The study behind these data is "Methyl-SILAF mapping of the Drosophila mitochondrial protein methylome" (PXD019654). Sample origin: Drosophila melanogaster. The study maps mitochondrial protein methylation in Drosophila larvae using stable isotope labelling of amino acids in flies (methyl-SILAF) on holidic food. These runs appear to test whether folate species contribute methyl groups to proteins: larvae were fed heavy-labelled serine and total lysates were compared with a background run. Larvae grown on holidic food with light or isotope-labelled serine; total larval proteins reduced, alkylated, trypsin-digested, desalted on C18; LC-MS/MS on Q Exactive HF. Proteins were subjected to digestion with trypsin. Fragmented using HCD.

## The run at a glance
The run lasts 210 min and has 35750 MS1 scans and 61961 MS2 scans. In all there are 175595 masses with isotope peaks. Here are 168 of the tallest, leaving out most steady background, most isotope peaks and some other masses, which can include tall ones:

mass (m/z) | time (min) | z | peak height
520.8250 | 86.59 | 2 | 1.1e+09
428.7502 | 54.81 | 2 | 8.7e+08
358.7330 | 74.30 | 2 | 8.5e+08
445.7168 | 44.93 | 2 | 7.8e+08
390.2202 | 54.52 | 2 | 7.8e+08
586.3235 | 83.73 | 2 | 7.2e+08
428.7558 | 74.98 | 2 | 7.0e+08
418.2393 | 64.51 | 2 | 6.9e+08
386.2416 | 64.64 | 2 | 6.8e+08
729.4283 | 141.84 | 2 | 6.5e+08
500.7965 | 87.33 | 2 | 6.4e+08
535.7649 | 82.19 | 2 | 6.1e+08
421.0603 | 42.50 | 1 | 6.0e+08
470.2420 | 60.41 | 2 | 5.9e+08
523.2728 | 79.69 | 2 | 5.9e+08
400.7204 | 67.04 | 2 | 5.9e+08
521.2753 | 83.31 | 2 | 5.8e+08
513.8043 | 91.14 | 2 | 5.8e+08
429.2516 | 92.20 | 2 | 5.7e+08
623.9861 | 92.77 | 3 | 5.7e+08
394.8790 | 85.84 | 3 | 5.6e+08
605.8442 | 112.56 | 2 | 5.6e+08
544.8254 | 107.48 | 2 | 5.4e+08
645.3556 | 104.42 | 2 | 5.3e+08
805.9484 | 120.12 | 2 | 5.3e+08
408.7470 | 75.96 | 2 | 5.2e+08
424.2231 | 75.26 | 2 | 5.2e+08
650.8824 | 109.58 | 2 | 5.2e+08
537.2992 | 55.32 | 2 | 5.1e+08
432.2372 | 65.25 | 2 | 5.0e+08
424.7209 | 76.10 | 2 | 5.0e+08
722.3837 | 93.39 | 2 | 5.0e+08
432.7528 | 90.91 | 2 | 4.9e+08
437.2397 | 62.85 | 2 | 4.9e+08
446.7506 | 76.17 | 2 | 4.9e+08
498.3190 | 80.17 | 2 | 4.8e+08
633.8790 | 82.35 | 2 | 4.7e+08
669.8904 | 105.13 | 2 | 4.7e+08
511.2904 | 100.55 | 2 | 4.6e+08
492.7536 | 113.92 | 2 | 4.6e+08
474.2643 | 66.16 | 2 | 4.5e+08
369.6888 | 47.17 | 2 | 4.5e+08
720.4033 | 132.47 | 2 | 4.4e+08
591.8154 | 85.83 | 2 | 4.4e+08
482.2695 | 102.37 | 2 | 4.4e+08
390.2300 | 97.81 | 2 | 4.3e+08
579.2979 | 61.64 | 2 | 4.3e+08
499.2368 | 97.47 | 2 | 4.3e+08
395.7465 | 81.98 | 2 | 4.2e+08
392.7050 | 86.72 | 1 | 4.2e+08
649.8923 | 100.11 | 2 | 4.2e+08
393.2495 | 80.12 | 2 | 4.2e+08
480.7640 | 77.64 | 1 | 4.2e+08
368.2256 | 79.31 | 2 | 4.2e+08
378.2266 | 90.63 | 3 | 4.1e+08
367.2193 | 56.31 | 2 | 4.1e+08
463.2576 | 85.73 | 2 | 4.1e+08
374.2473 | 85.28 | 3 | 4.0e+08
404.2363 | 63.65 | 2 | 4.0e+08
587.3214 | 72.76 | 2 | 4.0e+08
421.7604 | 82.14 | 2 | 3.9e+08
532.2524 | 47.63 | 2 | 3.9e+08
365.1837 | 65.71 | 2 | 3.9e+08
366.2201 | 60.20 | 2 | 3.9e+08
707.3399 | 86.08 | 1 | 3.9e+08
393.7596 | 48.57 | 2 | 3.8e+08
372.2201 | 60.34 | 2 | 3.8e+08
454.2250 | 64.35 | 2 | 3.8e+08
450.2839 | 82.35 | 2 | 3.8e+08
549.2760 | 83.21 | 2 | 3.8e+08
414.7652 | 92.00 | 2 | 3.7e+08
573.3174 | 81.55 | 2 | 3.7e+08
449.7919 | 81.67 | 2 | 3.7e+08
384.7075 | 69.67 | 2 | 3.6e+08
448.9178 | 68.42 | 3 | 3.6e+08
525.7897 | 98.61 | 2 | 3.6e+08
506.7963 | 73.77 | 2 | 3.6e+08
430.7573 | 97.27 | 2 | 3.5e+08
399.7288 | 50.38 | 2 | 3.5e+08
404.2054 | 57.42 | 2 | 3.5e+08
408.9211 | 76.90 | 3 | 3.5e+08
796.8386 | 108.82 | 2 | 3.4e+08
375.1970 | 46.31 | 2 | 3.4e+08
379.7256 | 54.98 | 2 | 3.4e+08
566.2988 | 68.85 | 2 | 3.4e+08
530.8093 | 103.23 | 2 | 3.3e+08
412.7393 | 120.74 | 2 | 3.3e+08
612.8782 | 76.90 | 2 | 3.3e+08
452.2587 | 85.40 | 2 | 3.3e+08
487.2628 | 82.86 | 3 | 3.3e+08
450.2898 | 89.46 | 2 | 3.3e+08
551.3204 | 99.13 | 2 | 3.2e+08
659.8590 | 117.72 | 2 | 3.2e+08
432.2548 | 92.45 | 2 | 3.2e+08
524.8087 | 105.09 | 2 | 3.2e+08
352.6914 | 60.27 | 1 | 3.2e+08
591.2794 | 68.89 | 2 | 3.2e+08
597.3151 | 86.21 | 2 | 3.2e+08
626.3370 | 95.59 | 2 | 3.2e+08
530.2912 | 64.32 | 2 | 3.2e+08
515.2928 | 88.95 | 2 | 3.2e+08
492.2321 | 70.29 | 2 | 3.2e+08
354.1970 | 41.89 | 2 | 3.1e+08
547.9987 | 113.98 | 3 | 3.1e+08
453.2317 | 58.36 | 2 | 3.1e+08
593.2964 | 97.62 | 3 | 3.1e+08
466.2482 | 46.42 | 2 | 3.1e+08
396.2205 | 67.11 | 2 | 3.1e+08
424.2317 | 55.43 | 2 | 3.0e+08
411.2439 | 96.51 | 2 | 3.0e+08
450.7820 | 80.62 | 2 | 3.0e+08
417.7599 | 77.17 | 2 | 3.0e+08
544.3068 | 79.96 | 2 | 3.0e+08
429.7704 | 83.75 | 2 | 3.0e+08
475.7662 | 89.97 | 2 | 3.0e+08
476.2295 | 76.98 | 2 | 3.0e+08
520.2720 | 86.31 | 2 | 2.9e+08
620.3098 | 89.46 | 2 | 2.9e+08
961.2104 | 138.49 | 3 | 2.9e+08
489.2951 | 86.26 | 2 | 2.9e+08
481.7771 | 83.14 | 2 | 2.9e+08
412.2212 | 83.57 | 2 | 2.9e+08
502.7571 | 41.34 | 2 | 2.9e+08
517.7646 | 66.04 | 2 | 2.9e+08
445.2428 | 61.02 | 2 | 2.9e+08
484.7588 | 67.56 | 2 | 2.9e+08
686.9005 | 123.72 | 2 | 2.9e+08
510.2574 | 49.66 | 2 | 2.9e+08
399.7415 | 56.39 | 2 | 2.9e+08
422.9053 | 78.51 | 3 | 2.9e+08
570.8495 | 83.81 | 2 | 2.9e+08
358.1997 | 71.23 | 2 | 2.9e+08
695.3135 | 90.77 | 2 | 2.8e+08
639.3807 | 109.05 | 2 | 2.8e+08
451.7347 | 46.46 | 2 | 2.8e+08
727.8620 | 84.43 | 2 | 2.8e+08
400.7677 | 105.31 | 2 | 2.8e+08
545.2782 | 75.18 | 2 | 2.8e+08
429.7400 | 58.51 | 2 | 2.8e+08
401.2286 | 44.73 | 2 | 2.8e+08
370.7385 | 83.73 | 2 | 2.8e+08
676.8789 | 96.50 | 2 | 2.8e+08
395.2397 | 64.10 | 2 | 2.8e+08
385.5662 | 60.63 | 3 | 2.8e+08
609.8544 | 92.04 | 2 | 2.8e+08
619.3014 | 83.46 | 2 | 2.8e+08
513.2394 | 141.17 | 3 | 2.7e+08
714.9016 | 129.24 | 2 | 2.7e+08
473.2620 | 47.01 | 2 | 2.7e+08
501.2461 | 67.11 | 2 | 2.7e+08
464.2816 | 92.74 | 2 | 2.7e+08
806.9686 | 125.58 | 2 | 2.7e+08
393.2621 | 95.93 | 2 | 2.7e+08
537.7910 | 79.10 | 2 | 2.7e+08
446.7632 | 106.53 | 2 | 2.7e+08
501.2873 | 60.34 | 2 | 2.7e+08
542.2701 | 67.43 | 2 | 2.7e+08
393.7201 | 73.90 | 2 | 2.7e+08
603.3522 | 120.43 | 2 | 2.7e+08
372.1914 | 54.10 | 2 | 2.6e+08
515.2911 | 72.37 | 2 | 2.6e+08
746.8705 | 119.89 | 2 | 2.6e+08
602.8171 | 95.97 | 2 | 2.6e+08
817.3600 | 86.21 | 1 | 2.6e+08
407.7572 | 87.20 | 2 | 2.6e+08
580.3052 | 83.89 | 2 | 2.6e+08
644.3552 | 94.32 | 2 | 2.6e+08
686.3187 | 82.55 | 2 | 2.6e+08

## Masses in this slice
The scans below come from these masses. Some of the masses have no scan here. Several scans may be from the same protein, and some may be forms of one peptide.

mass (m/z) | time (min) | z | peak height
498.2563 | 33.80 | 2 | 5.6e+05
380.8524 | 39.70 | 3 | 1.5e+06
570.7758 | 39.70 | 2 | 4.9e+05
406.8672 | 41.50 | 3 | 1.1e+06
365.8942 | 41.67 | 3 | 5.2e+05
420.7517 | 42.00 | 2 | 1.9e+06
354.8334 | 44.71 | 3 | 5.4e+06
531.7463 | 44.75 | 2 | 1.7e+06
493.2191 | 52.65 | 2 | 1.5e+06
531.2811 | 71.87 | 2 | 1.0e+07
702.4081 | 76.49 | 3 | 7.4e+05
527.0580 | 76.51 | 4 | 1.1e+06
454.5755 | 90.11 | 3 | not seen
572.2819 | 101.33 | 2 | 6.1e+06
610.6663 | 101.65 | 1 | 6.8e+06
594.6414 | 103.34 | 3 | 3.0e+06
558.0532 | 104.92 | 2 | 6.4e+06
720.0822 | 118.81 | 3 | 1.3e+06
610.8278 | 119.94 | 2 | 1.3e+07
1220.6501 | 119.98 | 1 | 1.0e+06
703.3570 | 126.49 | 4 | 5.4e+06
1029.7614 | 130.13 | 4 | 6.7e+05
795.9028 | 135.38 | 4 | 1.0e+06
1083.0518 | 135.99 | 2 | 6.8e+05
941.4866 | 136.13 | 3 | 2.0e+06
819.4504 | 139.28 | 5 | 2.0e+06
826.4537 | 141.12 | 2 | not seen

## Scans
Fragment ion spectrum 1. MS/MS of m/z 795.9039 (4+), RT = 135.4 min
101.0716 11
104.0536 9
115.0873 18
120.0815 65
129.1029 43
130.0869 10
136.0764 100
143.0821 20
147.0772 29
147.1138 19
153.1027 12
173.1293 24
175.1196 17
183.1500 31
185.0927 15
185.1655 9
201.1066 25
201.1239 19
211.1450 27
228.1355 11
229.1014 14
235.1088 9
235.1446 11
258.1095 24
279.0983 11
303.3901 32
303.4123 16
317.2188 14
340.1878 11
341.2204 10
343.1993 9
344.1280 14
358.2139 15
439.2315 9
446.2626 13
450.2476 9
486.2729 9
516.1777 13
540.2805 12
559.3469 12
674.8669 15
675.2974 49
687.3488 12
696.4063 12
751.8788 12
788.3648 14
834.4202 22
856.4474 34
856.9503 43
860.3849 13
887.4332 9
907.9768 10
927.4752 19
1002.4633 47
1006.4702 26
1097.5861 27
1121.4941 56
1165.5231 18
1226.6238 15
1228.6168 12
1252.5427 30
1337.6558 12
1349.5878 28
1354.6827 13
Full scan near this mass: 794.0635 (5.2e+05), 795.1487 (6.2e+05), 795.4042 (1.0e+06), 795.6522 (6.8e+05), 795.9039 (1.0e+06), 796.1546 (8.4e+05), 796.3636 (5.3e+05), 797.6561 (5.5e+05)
Best hit: AADLKEC(cam)VDYVTTPLFQEGLC(cam)AHLEGLK picked at isotope +3
Est. probability: 99%
Fragment matches: 147.11 y1, 317.22 y3, 446.26 y4, 559.35 y5, 696.41 y6, 927.48 y8, 1097.59 y10, 1226.62 y11, 1354.68 y12, 856.45 y15++, 143.08 b2, 258.11 b3, 788.36 b7, 887.43 b8, 1002.46 b9, 1165.52 b10, 129.10 y1-H2O, 130.09 y1-NH3, 1337.66 y12-NH3, 115.09 a2, 173.13 internal VT-CO, 183.15 internal PL-CO, 201.12 internal VT, 211.15 internal PL, 279.10 internal DY, 358.21 internal PLF, 486.27 internal PLFQ, 101.07 immonium Q, 120.08 immonium F, 136.08 immonium Y, 856.95 y15++ iso1

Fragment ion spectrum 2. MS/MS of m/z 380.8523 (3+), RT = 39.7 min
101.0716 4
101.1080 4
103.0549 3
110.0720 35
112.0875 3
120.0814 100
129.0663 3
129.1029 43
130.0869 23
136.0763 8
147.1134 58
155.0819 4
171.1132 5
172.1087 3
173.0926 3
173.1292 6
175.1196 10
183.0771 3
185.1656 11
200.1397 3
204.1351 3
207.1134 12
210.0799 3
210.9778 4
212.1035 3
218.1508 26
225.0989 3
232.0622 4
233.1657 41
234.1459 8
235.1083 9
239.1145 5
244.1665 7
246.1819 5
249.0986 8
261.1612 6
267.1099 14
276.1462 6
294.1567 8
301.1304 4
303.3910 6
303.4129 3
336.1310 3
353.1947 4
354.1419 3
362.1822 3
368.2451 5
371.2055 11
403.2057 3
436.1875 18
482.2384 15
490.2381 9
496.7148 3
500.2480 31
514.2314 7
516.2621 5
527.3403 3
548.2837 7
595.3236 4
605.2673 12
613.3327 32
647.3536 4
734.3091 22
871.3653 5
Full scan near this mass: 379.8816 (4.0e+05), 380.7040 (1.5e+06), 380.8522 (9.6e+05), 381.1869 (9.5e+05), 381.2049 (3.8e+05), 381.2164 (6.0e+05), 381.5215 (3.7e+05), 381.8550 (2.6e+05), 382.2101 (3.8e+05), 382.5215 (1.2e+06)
Best hit: LGVHEDSNNR
Est. probability: 99%
Fragment matches: 175.12 y1, 403.21 y3, 490.24 y4, 605.27 y5, 734.31 y6, 871.37 y7, 436.19 y7++, 514.23 y9++, 171.11 b2, 110.07 immonium H, 112.09 immonium R-NH3

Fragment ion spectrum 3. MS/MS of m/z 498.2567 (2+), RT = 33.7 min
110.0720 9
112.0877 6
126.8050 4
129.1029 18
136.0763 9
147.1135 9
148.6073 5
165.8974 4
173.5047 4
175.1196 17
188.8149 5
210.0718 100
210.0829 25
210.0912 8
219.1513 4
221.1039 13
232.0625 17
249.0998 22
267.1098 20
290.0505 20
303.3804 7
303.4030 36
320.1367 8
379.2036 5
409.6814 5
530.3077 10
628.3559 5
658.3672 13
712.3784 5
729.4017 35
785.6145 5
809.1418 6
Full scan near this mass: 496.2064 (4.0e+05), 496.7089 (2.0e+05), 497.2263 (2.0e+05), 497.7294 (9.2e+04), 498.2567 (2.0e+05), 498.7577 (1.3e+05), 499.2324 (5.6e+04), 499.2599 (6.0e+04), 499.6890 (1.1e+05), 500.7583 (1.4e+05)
Best hit: EHAQQLNR
Est. probability: 98%
Fragment matches: 175.12 y1, 530.31 y4, 658.37 y5, 729.40 y6, 267.11 b2, 712.38 y6-NH3, 249.10 b2-H2O, 320.14 b3-H2O, 110.07 immonium H, 112.09 immonium R-NH3

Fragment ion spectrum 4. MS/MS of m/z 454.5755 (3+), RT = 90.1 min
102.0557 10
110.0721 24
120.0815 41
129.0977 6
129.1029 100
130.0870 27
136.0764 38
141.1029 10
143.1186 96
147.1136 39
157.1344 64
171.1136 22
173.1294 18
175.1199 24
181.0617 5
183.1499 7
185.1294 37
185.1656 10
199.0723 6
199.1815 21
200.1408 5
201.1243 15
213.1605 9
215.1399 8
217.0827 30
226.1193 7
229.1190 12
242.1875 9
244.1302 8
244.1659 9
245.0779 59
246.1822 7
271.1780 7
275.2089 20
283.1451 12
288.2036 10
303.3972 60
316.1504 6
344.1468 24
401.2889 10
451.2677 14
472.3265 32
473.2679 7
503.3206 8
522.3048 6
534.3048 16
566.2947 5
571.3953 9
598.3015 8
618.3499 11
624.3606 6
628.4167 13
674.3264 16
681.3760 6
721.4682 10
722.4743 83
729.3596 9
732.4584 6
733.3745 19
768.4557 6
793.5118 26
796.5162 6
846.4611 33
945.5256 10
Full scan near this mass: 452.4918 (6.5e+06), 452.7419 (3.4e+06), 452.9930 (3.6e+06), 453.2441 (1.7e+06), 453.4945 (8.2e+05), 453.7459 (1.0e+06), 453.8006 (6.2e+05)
Best hit: AVDEVLDDIDKK picked at isotope +2
Est. probability: 99%
Fragment matches: 147.11 y1, 275.21 y2, 503.32 y4, 618.35 y5, 733.37 y6, 846.46 y7, 945.53 y8, 473.27 y8++, 171.11 b2, 129.10 y1-H2O, 130.09 y1-NH3, 598.30 b11-H2O++, 143.12 a2, 344.15 internal VDE, 102.06 immonium E

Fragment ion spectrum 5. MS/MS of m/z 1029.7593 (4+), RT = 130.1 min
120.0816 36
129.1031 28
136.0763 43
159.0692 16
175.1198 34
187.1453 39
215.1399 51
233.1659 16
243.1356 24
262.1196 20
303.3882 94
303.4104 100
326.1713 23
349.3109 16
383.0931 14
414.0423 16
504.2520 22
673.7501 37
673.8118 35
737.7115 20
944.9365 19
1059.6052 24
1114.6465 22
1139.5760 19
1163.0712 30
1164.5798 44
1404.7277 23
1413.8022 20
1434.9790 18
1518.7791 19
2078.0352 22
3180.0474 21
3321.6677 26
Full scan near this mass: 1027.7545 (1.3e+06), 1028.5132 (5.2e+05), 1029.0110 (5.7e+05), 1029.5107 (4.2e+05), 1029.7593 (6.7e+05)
Best hit: no reliable match

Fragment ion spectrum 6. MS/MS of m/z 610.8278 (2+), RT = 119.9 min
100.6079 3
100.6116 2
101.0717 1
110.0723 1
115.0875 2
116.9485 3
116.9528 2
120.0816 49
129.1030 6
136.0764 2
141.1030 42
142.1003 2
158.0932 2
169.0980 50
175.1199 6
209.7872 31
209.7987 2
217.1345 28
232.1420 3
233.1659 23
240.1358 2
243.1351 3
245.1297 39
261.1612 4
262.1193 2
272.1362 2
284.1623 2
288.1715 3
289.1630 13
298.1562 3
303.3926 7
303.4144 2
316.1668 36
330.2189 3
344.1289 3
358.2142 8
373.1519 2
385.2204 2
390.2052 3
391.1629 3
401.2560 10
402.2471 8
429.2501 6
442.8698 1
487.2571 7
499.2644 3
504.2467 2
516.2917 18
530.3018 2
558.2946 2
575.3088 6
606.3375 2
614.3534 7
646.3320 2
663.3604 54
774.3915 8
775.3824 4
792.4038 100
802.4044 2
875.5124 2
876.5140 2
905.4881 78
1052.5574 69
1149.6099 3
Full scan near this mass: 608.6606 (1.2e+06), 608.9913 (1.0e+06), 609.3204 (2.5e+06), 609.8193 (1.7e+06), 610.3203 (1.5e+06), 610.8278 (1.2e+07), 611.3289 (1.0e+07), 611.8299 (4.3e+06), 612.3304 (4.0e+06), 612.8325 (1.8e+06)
Best hit: APFIEFNIGGR
Est. probability: 99%
Fragment matches: 175.12 y1, 232.14 y2, 289.16 y3, 402.25 y4, 516.29 y5, 663.36 y6, 792.40 y7, 905.49 y8, 1052.56 y9, 1149.61 y10, 575.31 y10++, 169.10 b2, 316.17 b3, 429.25 b4, 558.29 b5, 158.09 y1-NH3, 272.14 y3-NH3, 385.22 y4-NH3, 499.26 y5-NH3, 646.33 y6-NH3, 774.39 y7-H2O, 775.38 y7-NH3, 298.16 b3-H2O, 141.10 a2, 288.17 a3, 401.26 a4, 530.30 a5, 217.13 internal PF-CO, 233.17 internal FI-CO, 243.14 internal IE, 245.13 internal PF, 261.16 internal FI, 262.12 internal FN, 358.21 internal PFI, 373.15 internal EFN-H2O, 390.21 internal FIE, 391.16 internal EFN, 487.26 internal PFIE, 504.25 internal IEFN, 120.08 immonium F

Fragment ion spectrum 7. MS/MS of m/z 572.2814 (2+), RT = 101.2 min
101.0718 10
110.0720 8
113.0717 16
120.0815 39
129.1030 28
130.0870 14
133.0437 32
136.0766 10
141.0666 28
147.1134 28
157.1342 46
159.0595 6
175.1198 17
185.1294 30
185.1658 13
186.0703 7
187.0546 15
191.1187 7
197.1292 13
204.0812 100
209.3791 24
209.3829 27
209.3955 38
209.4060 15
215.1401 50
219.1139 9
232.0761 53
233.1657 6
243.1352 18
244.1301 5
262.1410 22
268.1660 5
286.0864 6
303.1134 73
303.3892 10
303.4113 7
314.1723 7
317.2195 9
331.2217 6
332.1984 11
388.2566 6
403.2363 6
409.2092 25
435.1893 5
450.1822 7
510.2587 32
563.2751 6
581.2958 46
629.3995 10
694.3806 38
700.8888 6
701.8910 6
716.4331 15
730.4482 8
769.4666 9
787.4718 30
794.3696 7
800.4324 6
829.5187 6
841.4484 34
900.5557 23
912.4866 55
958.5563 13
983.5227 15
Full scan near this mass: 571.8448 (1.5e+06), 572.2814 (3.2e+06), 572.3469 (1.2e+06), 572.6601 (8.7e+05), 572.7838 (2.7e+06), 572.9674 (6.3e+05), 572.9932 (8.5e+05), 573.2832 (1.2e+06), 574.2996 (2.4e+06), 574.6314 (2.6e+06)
Best hit: C(cam)AAFIATFDK
Est. probability: 99%
Fragment matches: 147.11 y1, 262.14 y2, 409.21 y3, 510.26 y4, 581.30 y5, 694.38 y6, 841.45 y7, 912.49 y8, 983.52 y9, 232.08 b2, 303.11 b3, 450.18 b4, 129.10 y1-H2O, 130.09 y1-NH3, 244.13 y2-H2O, 133.04 a1, 204.08 a2, 191.12 internal AF-CO, 219.11 internal AF, 332.20 internal AFI, 403.24 internal AAFI, 435.19 internal ATFD, 120.08 immonium F
Probably co-isolated: AIELSAQLAVK/2 at m/z 571.85, with 185.13 b2, 314.17 b3, 317.22 y3, 629.40 y6, 716.43 y7, 829.52 y8, 958.56 y9

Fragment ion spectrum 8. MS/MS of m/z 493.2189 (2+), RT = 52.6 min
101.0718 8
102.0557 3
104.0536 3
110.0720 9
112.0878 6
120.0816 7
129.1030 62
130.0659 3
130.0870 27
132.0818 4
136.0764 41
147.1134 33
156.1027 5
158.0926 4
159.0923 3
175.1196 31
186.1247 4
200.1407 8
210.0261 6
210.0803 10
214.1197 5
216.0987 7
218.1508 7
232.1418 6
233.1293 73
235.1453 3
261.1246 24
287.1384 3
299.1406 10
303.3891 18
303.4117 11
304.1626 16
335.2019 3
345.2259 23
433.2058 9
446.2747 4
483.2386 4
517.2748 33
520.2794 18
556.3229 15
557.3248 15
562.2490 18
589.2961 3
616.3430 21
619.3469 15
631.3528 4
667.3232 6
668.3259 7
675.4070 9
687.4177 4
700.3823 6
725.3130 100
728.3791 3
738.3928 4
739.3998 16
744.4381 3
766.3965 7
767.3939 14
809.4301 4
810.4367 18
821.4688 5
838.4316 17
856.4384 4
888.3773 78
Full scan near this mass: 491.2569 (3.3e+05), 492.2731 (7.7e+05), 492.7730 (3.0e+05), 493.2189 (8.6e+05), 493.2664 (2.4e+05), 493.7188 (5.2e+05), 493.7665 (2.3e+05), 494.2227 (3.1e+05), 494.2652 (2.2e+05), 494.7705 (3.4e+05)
Best hit: PYYEEER
Est. probability: 99%
Fragment matches: 175.12 y1, 304.16 y2, 433.21 y3, 562.25 y4, 725.31 y5, 888.38 y6, 261.12 b2, 158.09 y1-NH3, 287.14 y2-NH3, 233.13 a2, 102.06 immonium E, 112.09 immonium R-NH3, 136.08 immonium Y

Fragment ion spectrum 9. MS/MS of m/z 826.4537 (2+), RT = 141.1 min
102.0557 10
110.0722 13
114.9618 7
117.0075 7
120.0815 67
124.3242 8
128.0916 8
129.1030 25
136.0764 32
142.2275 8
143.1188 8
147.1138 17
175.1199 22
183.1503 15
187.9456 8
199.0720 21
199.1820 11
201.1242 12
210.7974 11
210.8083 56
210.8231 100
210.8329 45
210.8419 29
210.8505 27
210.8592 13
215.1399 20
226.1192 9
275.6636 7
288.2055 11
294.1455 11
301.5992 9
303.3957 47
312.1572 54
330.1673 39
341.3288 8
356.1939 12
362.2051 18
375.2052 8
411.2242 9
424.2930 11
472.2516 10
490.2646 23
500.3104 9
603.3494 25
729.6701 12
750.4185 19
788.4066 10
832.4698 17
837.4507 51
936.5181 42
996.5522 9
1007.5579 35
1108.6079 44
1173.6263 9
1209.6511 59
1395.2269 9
Best hit: ESLITTAVSFLQNTK
Est. probability: 99%
Fragment matches: 147.11 y1, 362.21 y3, 490.26 y4, 603.35 y5, 750.42 y6, 837.45 y7, 936.52 y8, 1007.56 y9, 1108.61 y10, 1209.65 y11, 330.17 b3, 129.10 y1-H2O, 472.25 y4-H2O, 199.07 b2-H2O, 312.16 b3-H2O, 102.06 a1, 201.12 internal SL, 215.14 internal IT, 356.19 internal LQN, 120.08 immonium F

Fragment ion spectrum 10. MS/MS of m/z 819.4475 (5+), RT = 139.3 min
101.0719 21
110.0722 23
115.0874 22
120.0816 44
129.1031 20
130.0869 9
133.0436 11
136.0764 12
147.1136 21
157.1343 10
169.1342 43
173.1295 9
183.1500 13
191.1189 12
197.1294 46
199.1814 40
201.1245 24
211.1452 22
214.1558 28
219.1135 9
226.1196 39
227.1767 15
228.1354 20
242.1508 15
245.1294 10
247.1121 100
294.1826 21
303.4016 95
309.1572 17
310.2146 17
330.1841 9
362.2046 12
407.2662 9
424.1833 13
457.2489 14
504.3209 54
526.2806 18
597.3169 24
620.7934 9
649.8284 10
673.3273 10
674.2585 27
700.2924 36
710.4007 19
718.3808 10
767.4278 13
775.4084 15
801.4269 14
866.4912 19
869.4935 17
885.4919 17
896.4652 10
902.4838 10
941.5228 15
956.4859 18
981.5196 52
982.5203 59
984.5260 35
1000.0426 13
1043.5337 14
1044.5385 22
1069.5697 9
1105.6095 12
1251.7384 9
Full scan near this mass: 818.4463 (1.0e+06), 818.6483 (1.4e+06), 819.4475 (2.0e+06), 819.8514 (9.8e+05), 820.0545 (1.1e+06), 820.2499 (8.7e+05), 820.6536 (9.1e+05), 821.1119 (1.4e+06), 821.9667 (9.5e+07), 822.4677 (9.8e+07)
Best hit: unknown

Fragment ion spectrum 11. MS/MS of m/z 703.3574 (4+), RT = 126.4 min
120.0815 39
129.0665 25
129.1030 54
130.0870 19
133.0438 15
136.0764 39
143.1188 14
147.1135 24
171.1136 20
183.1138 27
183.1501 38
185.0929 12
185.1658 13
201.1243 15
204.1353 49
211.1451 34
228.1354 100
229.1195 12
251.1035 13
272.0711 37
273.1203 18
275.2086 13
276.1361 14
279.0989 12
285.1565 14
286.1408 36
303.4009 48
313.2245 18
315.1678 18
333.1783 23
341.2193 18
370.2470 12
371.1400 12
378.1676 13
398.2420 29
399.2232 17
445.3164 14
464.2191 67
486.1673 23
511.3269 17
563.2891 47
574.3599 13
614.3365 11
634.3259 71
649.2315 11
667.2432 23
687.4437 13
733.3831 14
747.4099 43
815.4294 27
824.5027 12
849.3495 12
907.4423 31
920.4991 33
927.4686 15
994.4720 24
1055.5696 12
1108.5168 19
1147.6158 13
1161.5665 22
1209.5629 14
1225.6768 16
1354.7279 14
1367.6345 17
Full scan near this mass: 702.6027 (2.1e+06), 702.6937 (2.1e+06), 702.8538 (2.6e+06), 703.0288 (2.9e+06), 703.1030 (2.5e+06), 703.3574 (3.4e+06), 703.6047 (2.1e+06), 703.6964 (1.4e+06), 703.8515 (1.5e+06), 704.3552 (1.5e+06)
Best hit: EC(cam)VDYVTTPLFQEGLC(cam)AHLEGLKK picked at isotope +3
Est. probability: 99%
Fragment matches: 147.11 y1, 275.21 y2, 445.32 y4, 574.36 y5, 687.44 y6, 824.50 y7, 1055.57 y9, 1225.68 y11, 1354.73 y12, 815.43 y14++, 920.50 y16++, 667.24 b5, 129.10 y1-H2O, 130.09 y1-NH3, 733.38 y13-NH3++, 272.07 b2-H2O, 371.14 b3-H2O, 486.17 b4-H2O, 649.23 b5-H2O, 849.35 b7-H2O, 1108.52 b19-H2O++, 378.17 internal VDY, 399.22 internal VTTP, 120.08 immonium F, 133.04 immonium C(cam), 136.08 immonium Y

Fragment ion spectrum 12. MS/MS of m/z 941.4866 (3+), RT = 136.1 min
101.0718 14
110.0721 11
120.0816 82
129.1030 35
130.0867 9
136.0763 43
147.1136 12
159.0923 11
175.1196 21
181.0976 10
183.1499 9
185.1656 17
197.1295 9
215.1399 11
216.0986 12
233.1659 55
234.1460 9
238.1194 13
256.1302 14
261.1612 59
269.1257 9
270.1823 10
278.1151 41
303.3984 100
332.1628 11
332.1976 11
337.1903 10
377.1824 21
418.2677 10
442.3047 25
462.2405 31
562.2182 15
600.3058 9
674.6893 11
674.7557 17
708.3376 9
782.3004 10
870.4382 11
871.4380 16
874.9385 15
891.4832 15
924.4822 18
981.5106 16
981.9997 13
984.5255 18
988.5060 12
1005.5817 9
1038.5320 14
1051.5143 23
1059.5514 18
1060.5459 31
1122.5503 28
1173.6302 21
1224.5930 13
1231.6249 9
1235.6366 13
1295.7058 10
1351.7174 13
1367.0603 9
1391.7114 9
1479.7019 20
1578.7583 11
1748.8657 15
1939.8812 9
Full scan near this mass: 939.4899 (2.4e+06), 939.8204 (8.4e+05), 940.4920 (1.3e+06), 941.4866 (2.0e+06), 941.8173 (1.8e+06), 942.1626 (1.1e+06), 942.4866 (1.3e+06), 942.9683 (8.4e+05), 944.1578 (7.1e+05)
Best hit: LFASQEALDVGLVDEIAC(cam)SKEEALSK
Est. probability: 90%
Fragment matches: 147.11 y1, 234.15 y2, 418.27 y4, 891.48 y8, 1051.51 y9, 1122.55 y10, 1235.64 y11, 1479.70 y13, 1578.76 y14, 1748.87 y16, 874.94 y16++, 924.48 y17++, 982.00 y18++, 1038.53 y19++, 261.16 b2, 332.20 b3, 129.10 y1-H2O, 130.09 y1-NH3, 233.17 a2, 270.18 internal VGL, 101.07 immonium Q, 120.08 immonium F

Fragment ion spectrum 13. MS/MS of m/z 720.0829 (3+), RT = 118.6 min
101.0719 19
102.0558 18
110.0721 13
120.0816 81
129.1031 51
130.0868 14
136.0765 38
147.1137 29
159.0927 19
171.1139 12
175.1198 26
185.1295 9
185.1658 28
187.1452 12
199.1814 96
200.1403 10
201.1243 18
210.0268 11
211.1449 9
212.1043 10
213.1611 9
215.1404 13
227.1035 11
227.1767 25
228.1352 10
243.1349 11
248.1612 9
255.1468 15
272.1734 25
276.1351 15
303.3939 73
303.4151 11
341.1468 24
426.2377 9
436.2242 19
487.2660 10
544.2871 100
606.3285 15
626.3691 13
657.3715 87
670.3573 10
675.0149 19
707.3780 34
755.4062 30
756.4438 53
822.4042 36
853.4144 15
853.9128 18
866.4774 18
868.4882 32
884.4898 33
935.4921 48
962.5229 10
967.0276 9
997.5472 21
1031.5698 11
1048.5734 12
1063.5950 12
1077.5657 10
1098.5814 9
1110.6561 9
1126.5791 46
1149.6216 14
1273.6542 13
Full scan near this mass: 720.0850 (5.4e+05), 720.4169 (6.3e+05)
Best hit: LIPNKTAGTLTIIDTGIGMTK
Est. probability: 99%
Fragment matches: 147.11 y1, 248.16 y2, 436.22 y4, 606.33 y6, 707.38 y7, 822.40 y8, 935.49 y9, 1048.57 y10, 1149.62 y11, 227.18 b2, 1110.66 b11, 129.10 y1-H2O, 130.09 y1-NH3, 997.55 b20-H2O++, 199.18 a2, 228.14 internal GIG
Probably co-isolated: LRDLQEIEEFQVLGTNPR/3 at m/z 719.72, with 175.12 y1, 272.17 y2, 487.27 y4, 544.29 y5, 657.37 y6, 755.41 b6, 756.44 y7, 868.49 b7, 1031.57 y9, 1126.58 b9, 1273.65 b10

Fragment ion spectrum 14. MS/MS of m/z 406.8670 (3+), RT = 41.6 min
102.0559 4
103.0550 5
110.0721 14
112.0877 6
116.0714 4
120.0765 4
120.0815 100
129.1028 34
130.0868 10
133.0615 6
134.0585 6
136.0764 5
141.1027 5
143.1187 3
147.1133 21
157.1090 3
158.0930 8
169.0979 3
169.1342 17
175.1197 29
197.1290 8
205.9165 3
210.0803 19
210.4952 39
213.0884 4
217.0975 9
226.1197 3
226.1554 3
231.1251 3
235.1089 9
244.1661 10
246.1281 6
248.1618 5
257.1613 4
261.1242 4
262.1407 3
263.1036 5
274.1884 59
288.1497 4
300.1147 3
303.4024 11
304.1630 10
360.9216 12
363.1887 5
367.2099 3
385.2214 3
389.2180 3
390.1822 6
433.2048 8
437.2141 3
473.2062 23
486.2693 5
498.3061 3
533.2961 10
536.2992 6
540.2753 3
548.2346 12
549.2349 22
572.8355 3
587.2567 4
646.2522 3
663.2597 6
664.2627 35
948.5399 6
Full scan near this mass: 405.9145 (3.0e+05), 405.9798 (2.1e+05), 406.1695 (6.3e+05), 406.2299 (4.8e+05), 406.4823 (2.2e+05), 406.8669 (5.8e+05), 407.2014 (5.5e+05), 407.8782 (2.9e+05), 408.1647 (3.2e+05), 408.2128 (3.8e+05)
Best hit: RMC(cam)REPDVR
Est. probability: 99%
Fragment matches: 175.12 y1, 274.19 y2, 389.22 y3, 486.27 y4, 288.15 b2, 473.21 b7++, 157.11 y1-H2O, 158.09 y1-NH3, 257.16 y2-NH3, 587.26 b4-NH3, 102.06 immonium E, 112.09 immonium R-NH3

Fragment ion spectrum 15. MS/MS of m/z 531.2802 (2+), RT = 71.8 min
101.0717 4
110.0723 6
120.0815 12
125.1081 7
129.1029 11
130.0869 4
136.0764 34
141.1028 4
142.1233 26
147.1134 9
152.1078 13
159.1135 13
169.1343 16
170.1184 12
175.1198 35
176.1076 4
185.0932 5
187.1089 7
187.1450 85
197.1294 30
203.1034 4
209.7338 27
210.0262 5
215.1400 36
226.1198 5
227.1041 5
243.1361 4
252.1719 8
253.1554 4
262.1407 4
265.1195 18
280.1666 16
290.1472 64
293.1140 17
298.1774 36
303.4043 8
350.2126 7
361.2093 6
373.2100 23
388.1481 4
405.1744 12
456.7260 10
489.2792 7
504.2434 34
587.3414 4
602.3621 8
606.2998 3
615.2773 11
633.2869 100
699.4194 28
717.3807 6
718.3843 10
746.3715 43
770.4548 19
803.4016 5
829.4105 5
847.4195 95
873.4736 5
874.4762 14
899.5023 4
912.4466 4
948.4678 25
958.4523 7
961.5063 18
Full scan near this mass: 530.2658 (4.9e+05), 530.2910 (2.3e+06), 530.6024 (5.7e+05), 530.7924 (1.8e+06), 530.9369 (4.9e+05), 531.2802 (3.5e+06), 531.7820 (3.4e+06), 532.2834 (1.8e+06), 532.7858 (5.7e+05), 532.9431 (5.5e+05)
Best hit: LTTIEVDDR
Est. probability: 99%
Fragment matches: 175.12 y1, 290.15 y2, 405.17 y3, 504.24 y4, 633.29 y5, 746.37 y6, 847.42 y7, 948.47 y8, 215.14 b2, 388.15 y3-NH3, 615.28 y5-H2O, 829.41 y7-H2O, 197.13 b2-H2O, 298.18 b3-H2O, 187.15 a2, 185.09 internal TT-H2O, 203.10 internal TT, 243.14 internal IE

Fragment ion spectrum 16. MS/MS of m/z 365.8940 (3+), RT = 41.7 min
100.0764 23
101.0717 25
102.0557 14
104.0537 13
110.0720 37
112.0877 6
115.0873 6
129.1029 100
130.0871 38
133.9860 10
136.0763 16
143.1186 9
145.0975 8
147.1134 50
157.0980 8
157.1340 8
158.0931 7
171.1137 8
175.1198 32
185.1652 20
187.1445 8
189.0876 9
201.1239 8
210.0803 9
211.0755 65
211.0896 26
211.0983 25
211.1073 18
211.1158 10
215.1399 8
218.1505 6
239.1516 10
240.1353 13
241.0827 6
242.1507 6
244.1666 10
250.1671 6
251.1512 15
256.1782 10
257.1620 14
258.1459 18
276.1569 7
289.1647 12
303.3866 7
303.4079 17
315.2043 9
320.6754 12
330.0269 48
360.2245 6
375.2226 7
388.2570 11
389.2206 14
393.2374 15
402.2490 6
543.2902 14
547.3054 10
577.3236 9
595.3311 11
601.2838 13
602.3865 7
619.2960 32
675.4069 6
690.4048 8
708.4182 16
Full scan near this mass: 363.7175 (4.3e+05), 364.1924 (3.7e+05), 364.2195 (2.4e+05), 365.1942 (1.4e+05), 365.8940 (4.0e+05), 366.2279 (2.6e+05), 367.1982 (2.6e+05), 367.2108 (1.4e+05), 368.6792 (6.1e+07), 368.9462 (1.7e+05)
Best hit: VRHTTLIQK
Est. probability: 99%
Fragment matches: 147.11 y1, 388.26 y3, 602.39 y5, 256.18 b2, 393.24 b3, 595.33 b5, 708.42 b6, 129.10 y1-H2O, 130.09 y1-NH3, 257.16 y2-H2O, 258.15 y2-NH3, 239.15 b2-NH3, 375.22 b3-H2O, 577.32 b5-H2O, 289.16 b5-H2O++, 690.40 b6-H2O, 402.25 b7-H2O++, 101.07 immonium Q, 110.07 immonium H, 112.09 immonium R-NH3

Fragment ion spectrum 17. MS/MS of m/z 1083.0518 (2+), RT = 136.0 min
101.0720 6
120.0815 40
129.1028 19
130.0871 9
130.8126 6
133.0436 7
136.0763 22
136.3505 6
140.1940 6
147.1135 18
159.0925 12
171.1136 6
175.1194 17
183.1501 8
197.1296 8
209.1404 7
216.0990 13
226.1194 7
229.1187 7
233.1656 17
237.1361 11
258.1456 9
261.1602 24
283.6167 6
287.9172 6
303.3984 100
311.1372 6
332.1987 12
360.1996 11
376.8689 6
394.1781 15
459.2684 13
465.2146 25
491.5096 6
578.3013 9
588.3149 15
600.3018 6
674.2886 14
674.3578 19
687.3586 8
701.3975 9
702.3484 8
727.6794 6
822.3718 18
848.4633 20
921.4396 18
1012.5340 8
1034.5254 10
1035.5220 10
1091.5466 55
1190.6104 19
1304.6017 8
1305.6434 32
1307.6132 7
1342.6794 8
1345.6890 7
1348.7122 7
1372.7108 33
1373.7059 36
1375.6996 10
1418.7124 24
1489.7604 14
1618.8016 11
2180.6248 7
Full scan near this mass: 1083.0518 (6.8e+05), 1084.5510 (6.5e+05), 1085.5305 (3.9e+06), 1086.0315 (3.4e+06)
Relative to scan 12, the neutral mass is about 657.35 Da lighter. The peaks in common include that scan's b2, b3 and y1. Moved by the same mass: scan 12's y11 to 578.30 (y5 here), y13 to 822.37 (y7 here).
Best hit: LFASQEALDVGLVDEIAC(cam)SK
Est. probability: 99%
Fragment matches: 147.11 y1, 394.18 y3, 465.21 y4, 578.30 y5, 822.37 y7, 921.44 y8, 1034.53 y9, 1091.55 y10, 1190.61 y11, 1305.64 y12, 1489.76 y14, 1618.80 y15, 261.16 b2, 332.20 b3, 129.10 y1-H2O, 130.09 y1-NH3, 233.17 a2, 101.07 immonium Q, 120.08 immonium F, 133.04 immonium C(cam), 1035.52 y9 iso1

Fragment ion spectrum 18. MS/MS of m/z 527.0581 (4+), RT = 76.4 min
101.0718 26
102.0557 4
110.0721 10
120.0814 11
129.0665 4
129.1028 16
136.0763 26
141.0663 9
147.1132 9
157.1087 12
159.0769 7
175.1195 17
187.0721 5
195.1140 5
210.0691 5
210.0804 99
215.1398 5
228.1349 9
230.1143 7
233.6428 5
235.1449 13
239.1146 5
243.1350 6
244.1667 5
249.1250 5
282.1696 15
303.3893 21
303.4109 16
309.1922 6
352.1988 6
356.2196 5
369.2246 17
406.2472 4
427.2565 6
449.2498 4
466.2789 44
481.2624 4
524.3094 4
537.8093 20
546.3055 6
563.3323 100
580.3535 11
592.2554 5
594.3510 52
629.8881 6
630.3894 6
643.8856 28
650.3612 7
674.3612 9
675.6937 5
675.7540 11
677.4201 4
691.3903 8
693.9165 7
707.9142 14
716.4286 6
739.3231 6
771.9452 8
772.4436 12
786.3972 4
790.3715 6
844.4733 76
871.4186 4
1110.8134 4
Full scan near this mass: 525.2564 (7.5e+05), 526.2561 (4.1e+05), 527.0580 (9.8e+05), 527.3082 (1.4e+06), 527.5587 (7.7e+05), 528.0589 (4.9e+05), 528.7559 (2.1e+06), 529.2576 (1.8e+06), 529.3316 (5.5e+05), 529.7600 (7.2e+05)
Best hit: RPPPREEVIIVQQPPPPR
Est. probability: 99%
Fragment matches: 175.12 y1, 369.22 y3, 466.28 y4, 233.64 y4++, 563.33 y5, 282.17 y5++, 691.39 y6, 481.26 b8++, 537.81 b9++, 594.35 b10++, 643.89 b11++, 707.91 b12++, 771.95 b13++, 157.11 y1-H2O, 352.20 y3-NH3, 449.25 y4-NH3, 546.31 y5-NH3, 674.36 y6-NH3, 195.11 internal PP, 228.13 internal VQ, 101.07 immonium Q, 102.06 immonium E, 772.44 b13++ iso1

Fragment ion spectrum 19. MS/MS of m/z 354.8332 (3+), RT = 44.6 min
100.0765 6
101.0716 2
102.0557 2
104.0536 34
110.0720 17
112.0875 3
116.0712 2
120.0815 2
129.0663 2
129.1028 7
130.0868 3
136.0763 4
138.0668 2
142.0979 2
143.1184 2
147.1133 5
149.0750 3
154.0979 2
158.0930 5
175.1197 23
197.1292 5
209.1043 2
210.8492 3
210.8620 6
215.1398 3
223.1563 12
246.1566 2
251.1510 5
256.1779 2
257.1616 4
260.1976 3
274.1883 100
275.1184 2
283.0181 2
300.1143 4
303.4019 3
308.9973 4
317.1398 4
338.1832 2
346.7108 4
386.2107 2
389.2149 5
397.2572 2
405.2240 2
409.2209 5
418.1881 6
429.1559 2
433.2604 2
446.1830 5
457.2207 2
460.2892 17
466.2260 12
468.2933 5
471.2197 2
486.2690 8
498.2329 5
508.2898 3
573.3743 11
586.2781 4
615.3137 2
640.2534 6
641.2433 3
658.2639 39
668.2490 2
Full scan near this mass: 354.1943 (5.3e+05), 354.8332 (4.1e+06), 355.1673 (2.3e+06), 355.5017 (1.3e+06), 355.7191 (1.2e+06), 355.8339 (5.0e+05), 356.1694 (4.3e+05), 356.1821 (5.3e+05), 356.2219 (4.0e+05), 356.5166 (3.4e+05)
Compared with scan 14, the neutral mass is about 156.10 Da lighter. Recurring here: scan 14's y1, y2, y3 and y4.
Best hit: MC(cam)REPDVR
Est. probability: 99%
Fragment matches: 175.12 y1, 274.19 y2, 389.21 y3, 486.27 y4, 615.31 y5, 386.21 y6++, 466.23 y7++, 158.09 y1-NH3, 256.18 y2-H2O, 257.16 y2-NH3, 457.22 y7-H2O++, 317.14 internal C(cam)R, 446.18 internal C(cam)RE, 498.23 internal REPD, 102.06 immonium E, 104.05 immonium M, 112.09 immonium R-NH3

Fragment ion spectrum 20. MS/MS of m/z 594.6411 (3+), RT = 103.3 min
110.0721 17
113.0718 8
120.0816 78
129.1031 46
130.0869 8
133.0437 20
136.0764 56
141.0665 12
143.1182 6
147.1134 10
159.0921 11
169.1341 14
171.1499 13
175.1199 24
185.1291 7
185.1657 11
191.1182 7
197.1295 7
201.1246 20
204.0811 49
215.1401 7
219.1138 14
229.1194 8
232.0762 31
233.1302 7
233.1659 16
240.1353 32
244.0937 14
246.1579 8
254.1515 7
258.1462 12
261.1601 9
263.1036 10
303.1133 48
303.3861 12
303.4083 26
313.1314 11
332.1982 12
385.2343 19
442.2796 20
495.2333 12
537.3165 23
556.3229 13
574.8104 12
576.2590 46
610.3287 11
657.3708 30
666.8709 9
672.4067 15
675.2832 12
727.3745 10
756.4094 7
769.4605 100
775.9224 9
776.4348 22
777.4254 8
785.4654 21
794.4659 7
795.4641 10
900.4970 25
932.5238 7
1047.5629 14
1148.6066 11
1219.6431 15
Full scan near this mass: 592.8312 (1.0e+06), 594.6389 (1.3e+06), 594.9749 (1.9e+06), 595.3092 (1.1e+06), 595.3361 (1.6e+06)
Relative to scan 7, this peptide measures about 638.35 Da heavier. Recurring here: scan 7's b2 and b3. Moved by the same mass: scan 7's y1 to 785.47 (y7 here), y2 to 900.50 (y8 here), y3 to 1047.56 (y9 here), y4 to 1148.61 (y10 here), y5 to 1219.64 (y11 here).
Best hit: C(cam)AAFIATFDKTNPVAR
Est. probability: 99%
Fragment matches: 175.12 y1, 246.16 y2, 442.28 y4, 556.32 y5, 657.37 y6, 785.47 y7, 900.50 y8, 1047.56 y9, 1148.61 y10, 574.81 y10++, 1219.64 y11, 610.33 y11++, 666.87 y12++, 775.92 y14++, 232.08 b2, 303.11 b3, 133.04 a1, 204.08 a2, 332.20 internal AFI, 120.08 immonium F
Probably co-isolated: GSLYPPLSSIR/2 at m/z 595.34, with 258.15 b3, 672.41 y6, 769.46 y7, 932.52 y8

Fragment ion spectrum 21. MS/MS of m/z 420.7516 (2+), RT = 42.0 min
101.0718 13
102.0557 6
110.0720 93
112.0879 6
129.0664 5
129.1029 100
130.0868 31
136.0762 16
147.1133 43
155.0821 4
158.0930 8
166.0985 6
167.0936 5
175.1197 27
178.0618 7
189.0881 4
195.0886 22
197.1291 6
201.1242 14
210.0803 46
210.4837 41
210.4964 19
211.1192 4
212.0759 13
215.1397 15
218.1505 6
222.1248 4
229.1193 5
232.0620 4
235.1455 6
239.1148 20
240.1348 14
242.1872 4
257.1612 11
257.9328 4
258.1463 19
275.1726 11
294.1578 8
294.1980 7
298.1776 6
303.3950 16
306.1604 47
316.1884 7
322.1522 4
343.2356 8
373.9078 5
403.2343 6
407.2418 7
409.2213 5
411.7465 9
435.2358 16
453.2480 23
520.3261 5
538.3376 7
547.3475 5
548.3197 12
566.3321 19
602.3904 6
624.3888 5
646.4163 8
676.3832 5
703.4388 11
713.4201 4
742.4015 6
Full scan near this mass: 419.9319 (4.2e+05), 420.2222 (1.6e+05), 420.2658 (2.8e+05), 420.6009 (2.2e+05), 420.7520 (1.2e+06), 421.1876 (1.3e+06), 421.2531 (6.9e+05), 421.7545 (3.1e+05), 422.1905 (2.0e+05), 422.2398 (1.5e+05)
Against scan 16, this peptide measures about 255.17 Da lighter. The peaks in common include that scan's y1 and y5. Shifted by that mass: scan 16's b6 to 453.25 (b4 here).
Best hit: HTTLIQK
Est. probability: 99%
Fragment matches: 147.11 y1, 275.17 y2, 602.39 y5, 703.44 y6, 239.11 b2, 453.25 b4, 566.33 b5, 129.10 y1-H2O, 130.09 y1-NH3, 257.16 y2-H2O, 258.15 y2-NH3, 322.15 b3-H2O, 435.24 b4-H2O, 548.32 b5-H2O, 676.38 b6-H2O, 211.12 a2, 538.34 a5, 411.75 p-H2O++, 298.18 internal TTL-H2O, 316.19 internal TTL, 101.07 immonium Q, 110.07 immonium H

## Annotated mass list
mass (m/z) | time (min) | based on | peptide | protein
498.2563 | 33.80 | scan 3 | EHAQQLNR | Pex14
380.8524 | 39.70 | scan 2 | LGVHEDSNNR | Hsp83
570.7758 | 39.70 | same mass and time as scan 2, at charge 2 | LGVHEDSNNR | Hsp83
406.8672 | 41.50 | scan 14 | RMC(cam)REPDVR | Enoyl-CoA delta isomerase 1, mitochondrial (Q6NN20)
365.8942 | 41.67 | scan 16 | VRHTTLIQK | Pex14
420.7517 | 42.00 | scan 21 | HTTLIQK | Pex14
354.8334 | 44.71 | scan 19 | MC(cam)REPDVR | Enoyl-CoA delta isomerase 1, mitochondrial (Q6NN20)
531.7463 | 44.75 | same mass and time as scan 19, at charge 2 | MC(cam)REPDVR | Enoyl-CoA delta isomerase 1, mitochondrial (Q6NN20)
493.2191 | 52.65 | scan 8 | PYYEEER | GEO10314p1 (Q9VQW5)
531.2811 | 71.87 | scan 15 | LTTIEVDDR | Enoyl-CoA delta isomerase 1, mitochondrial (Q6NN20)
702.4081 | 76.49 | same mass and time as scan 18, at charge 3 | RPPPREEVIIVQQPPPPR | GEO10314p1 (Q9VQW5)
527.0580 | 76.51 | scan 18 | RPPPREEVIIVQQPPPPR | GEO10314p1 (Q9VQW5)
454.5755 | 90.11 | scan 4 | AVDEVLDDIDKK picked at isotope +2 | Pex14
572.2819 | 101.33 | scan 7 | C(cam)AAFIATFDK | Enoyl-CoA delta isomerase 1, mitochondrial (Q6NN20)
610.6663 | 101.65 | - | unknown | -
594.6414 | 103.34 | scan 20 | C(cam)AAFIATFDKTNPVAR | Enoyl-CoA delta isomerase 1, mitochondrial (Q6NN20)
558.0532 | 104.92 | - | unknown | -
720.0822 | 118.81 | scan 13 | LIPNKTAGTLTIIDTGIGMTK | Hsp83
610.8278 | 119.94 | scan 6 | APFIEFNIGGR | GEO10314p1 (Q9VQW5)
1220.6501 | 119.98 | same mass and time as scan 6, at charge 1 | APFIEFNIGGR | GEO10314p1 (Q9VQW5)
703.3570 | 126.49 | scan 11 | EC(cam)VDYVTTPLFQEGLC(cam)AHLEGLKK picked at isotope +3 | Enoyl-CoA delta isomerase 1, mitochondrial (Q6NN20)
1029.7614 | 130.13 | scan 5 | unknown | -
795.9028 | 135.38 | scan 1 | AADLKEC(cam)VDYVTTPLFQEGLC(cam)AHLEGLK picked at isotope +3 | Enoyl-CoA delta isomerase 1, mitochondrial (Q6NN20)
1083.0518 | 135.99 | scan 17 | LFASQEALDVGLVDEIAC(cam)SK | Enoyl-CoA delta isomerase 1, mitochondrial (Q6NN20)
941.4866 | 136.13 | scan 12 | LFASQEALDVGLVDEIAC(cam)SKEEALSK | Enoyl-CoA delta isomerase 1, mitochondrial (Q6NN20)
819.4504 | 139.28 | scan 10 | unknown | -
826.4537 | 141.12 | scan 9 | ESLITTAVSFLQNTK | Pex14

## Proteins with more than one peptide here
- Scans 1, 7, 11, 12, 14, 15, 17, 19 and 20: 9 peptides of Enoyl-CoA delta isomerase 1, mitochondrial (CG4592, Q6NN20). These scans cover residues 34-42, 196-237, 242-250 and 257-285 of its 287 residues.
- Scans 2 and 13: 2 peptides of Heat shock protein 83 (Hsp83, P02828). These scans cover residues 68-88 and 432-441 of its 717 residues.
- Scans 3, 4, 9, 16 and 21: 5 peptides of Peroxisomal membrane protein PEX14 (Pex14, Q9VPB8). These scans cover residues 35-58, 153-164 and 189-196 of its 280 residues.
- Scans 6, 8 and 18: 3 peptides of GEO10314p1 (Dmel\CG15423, Q9VQW5). These scans cover residues 2-8 and 78-106 of its 107 residues.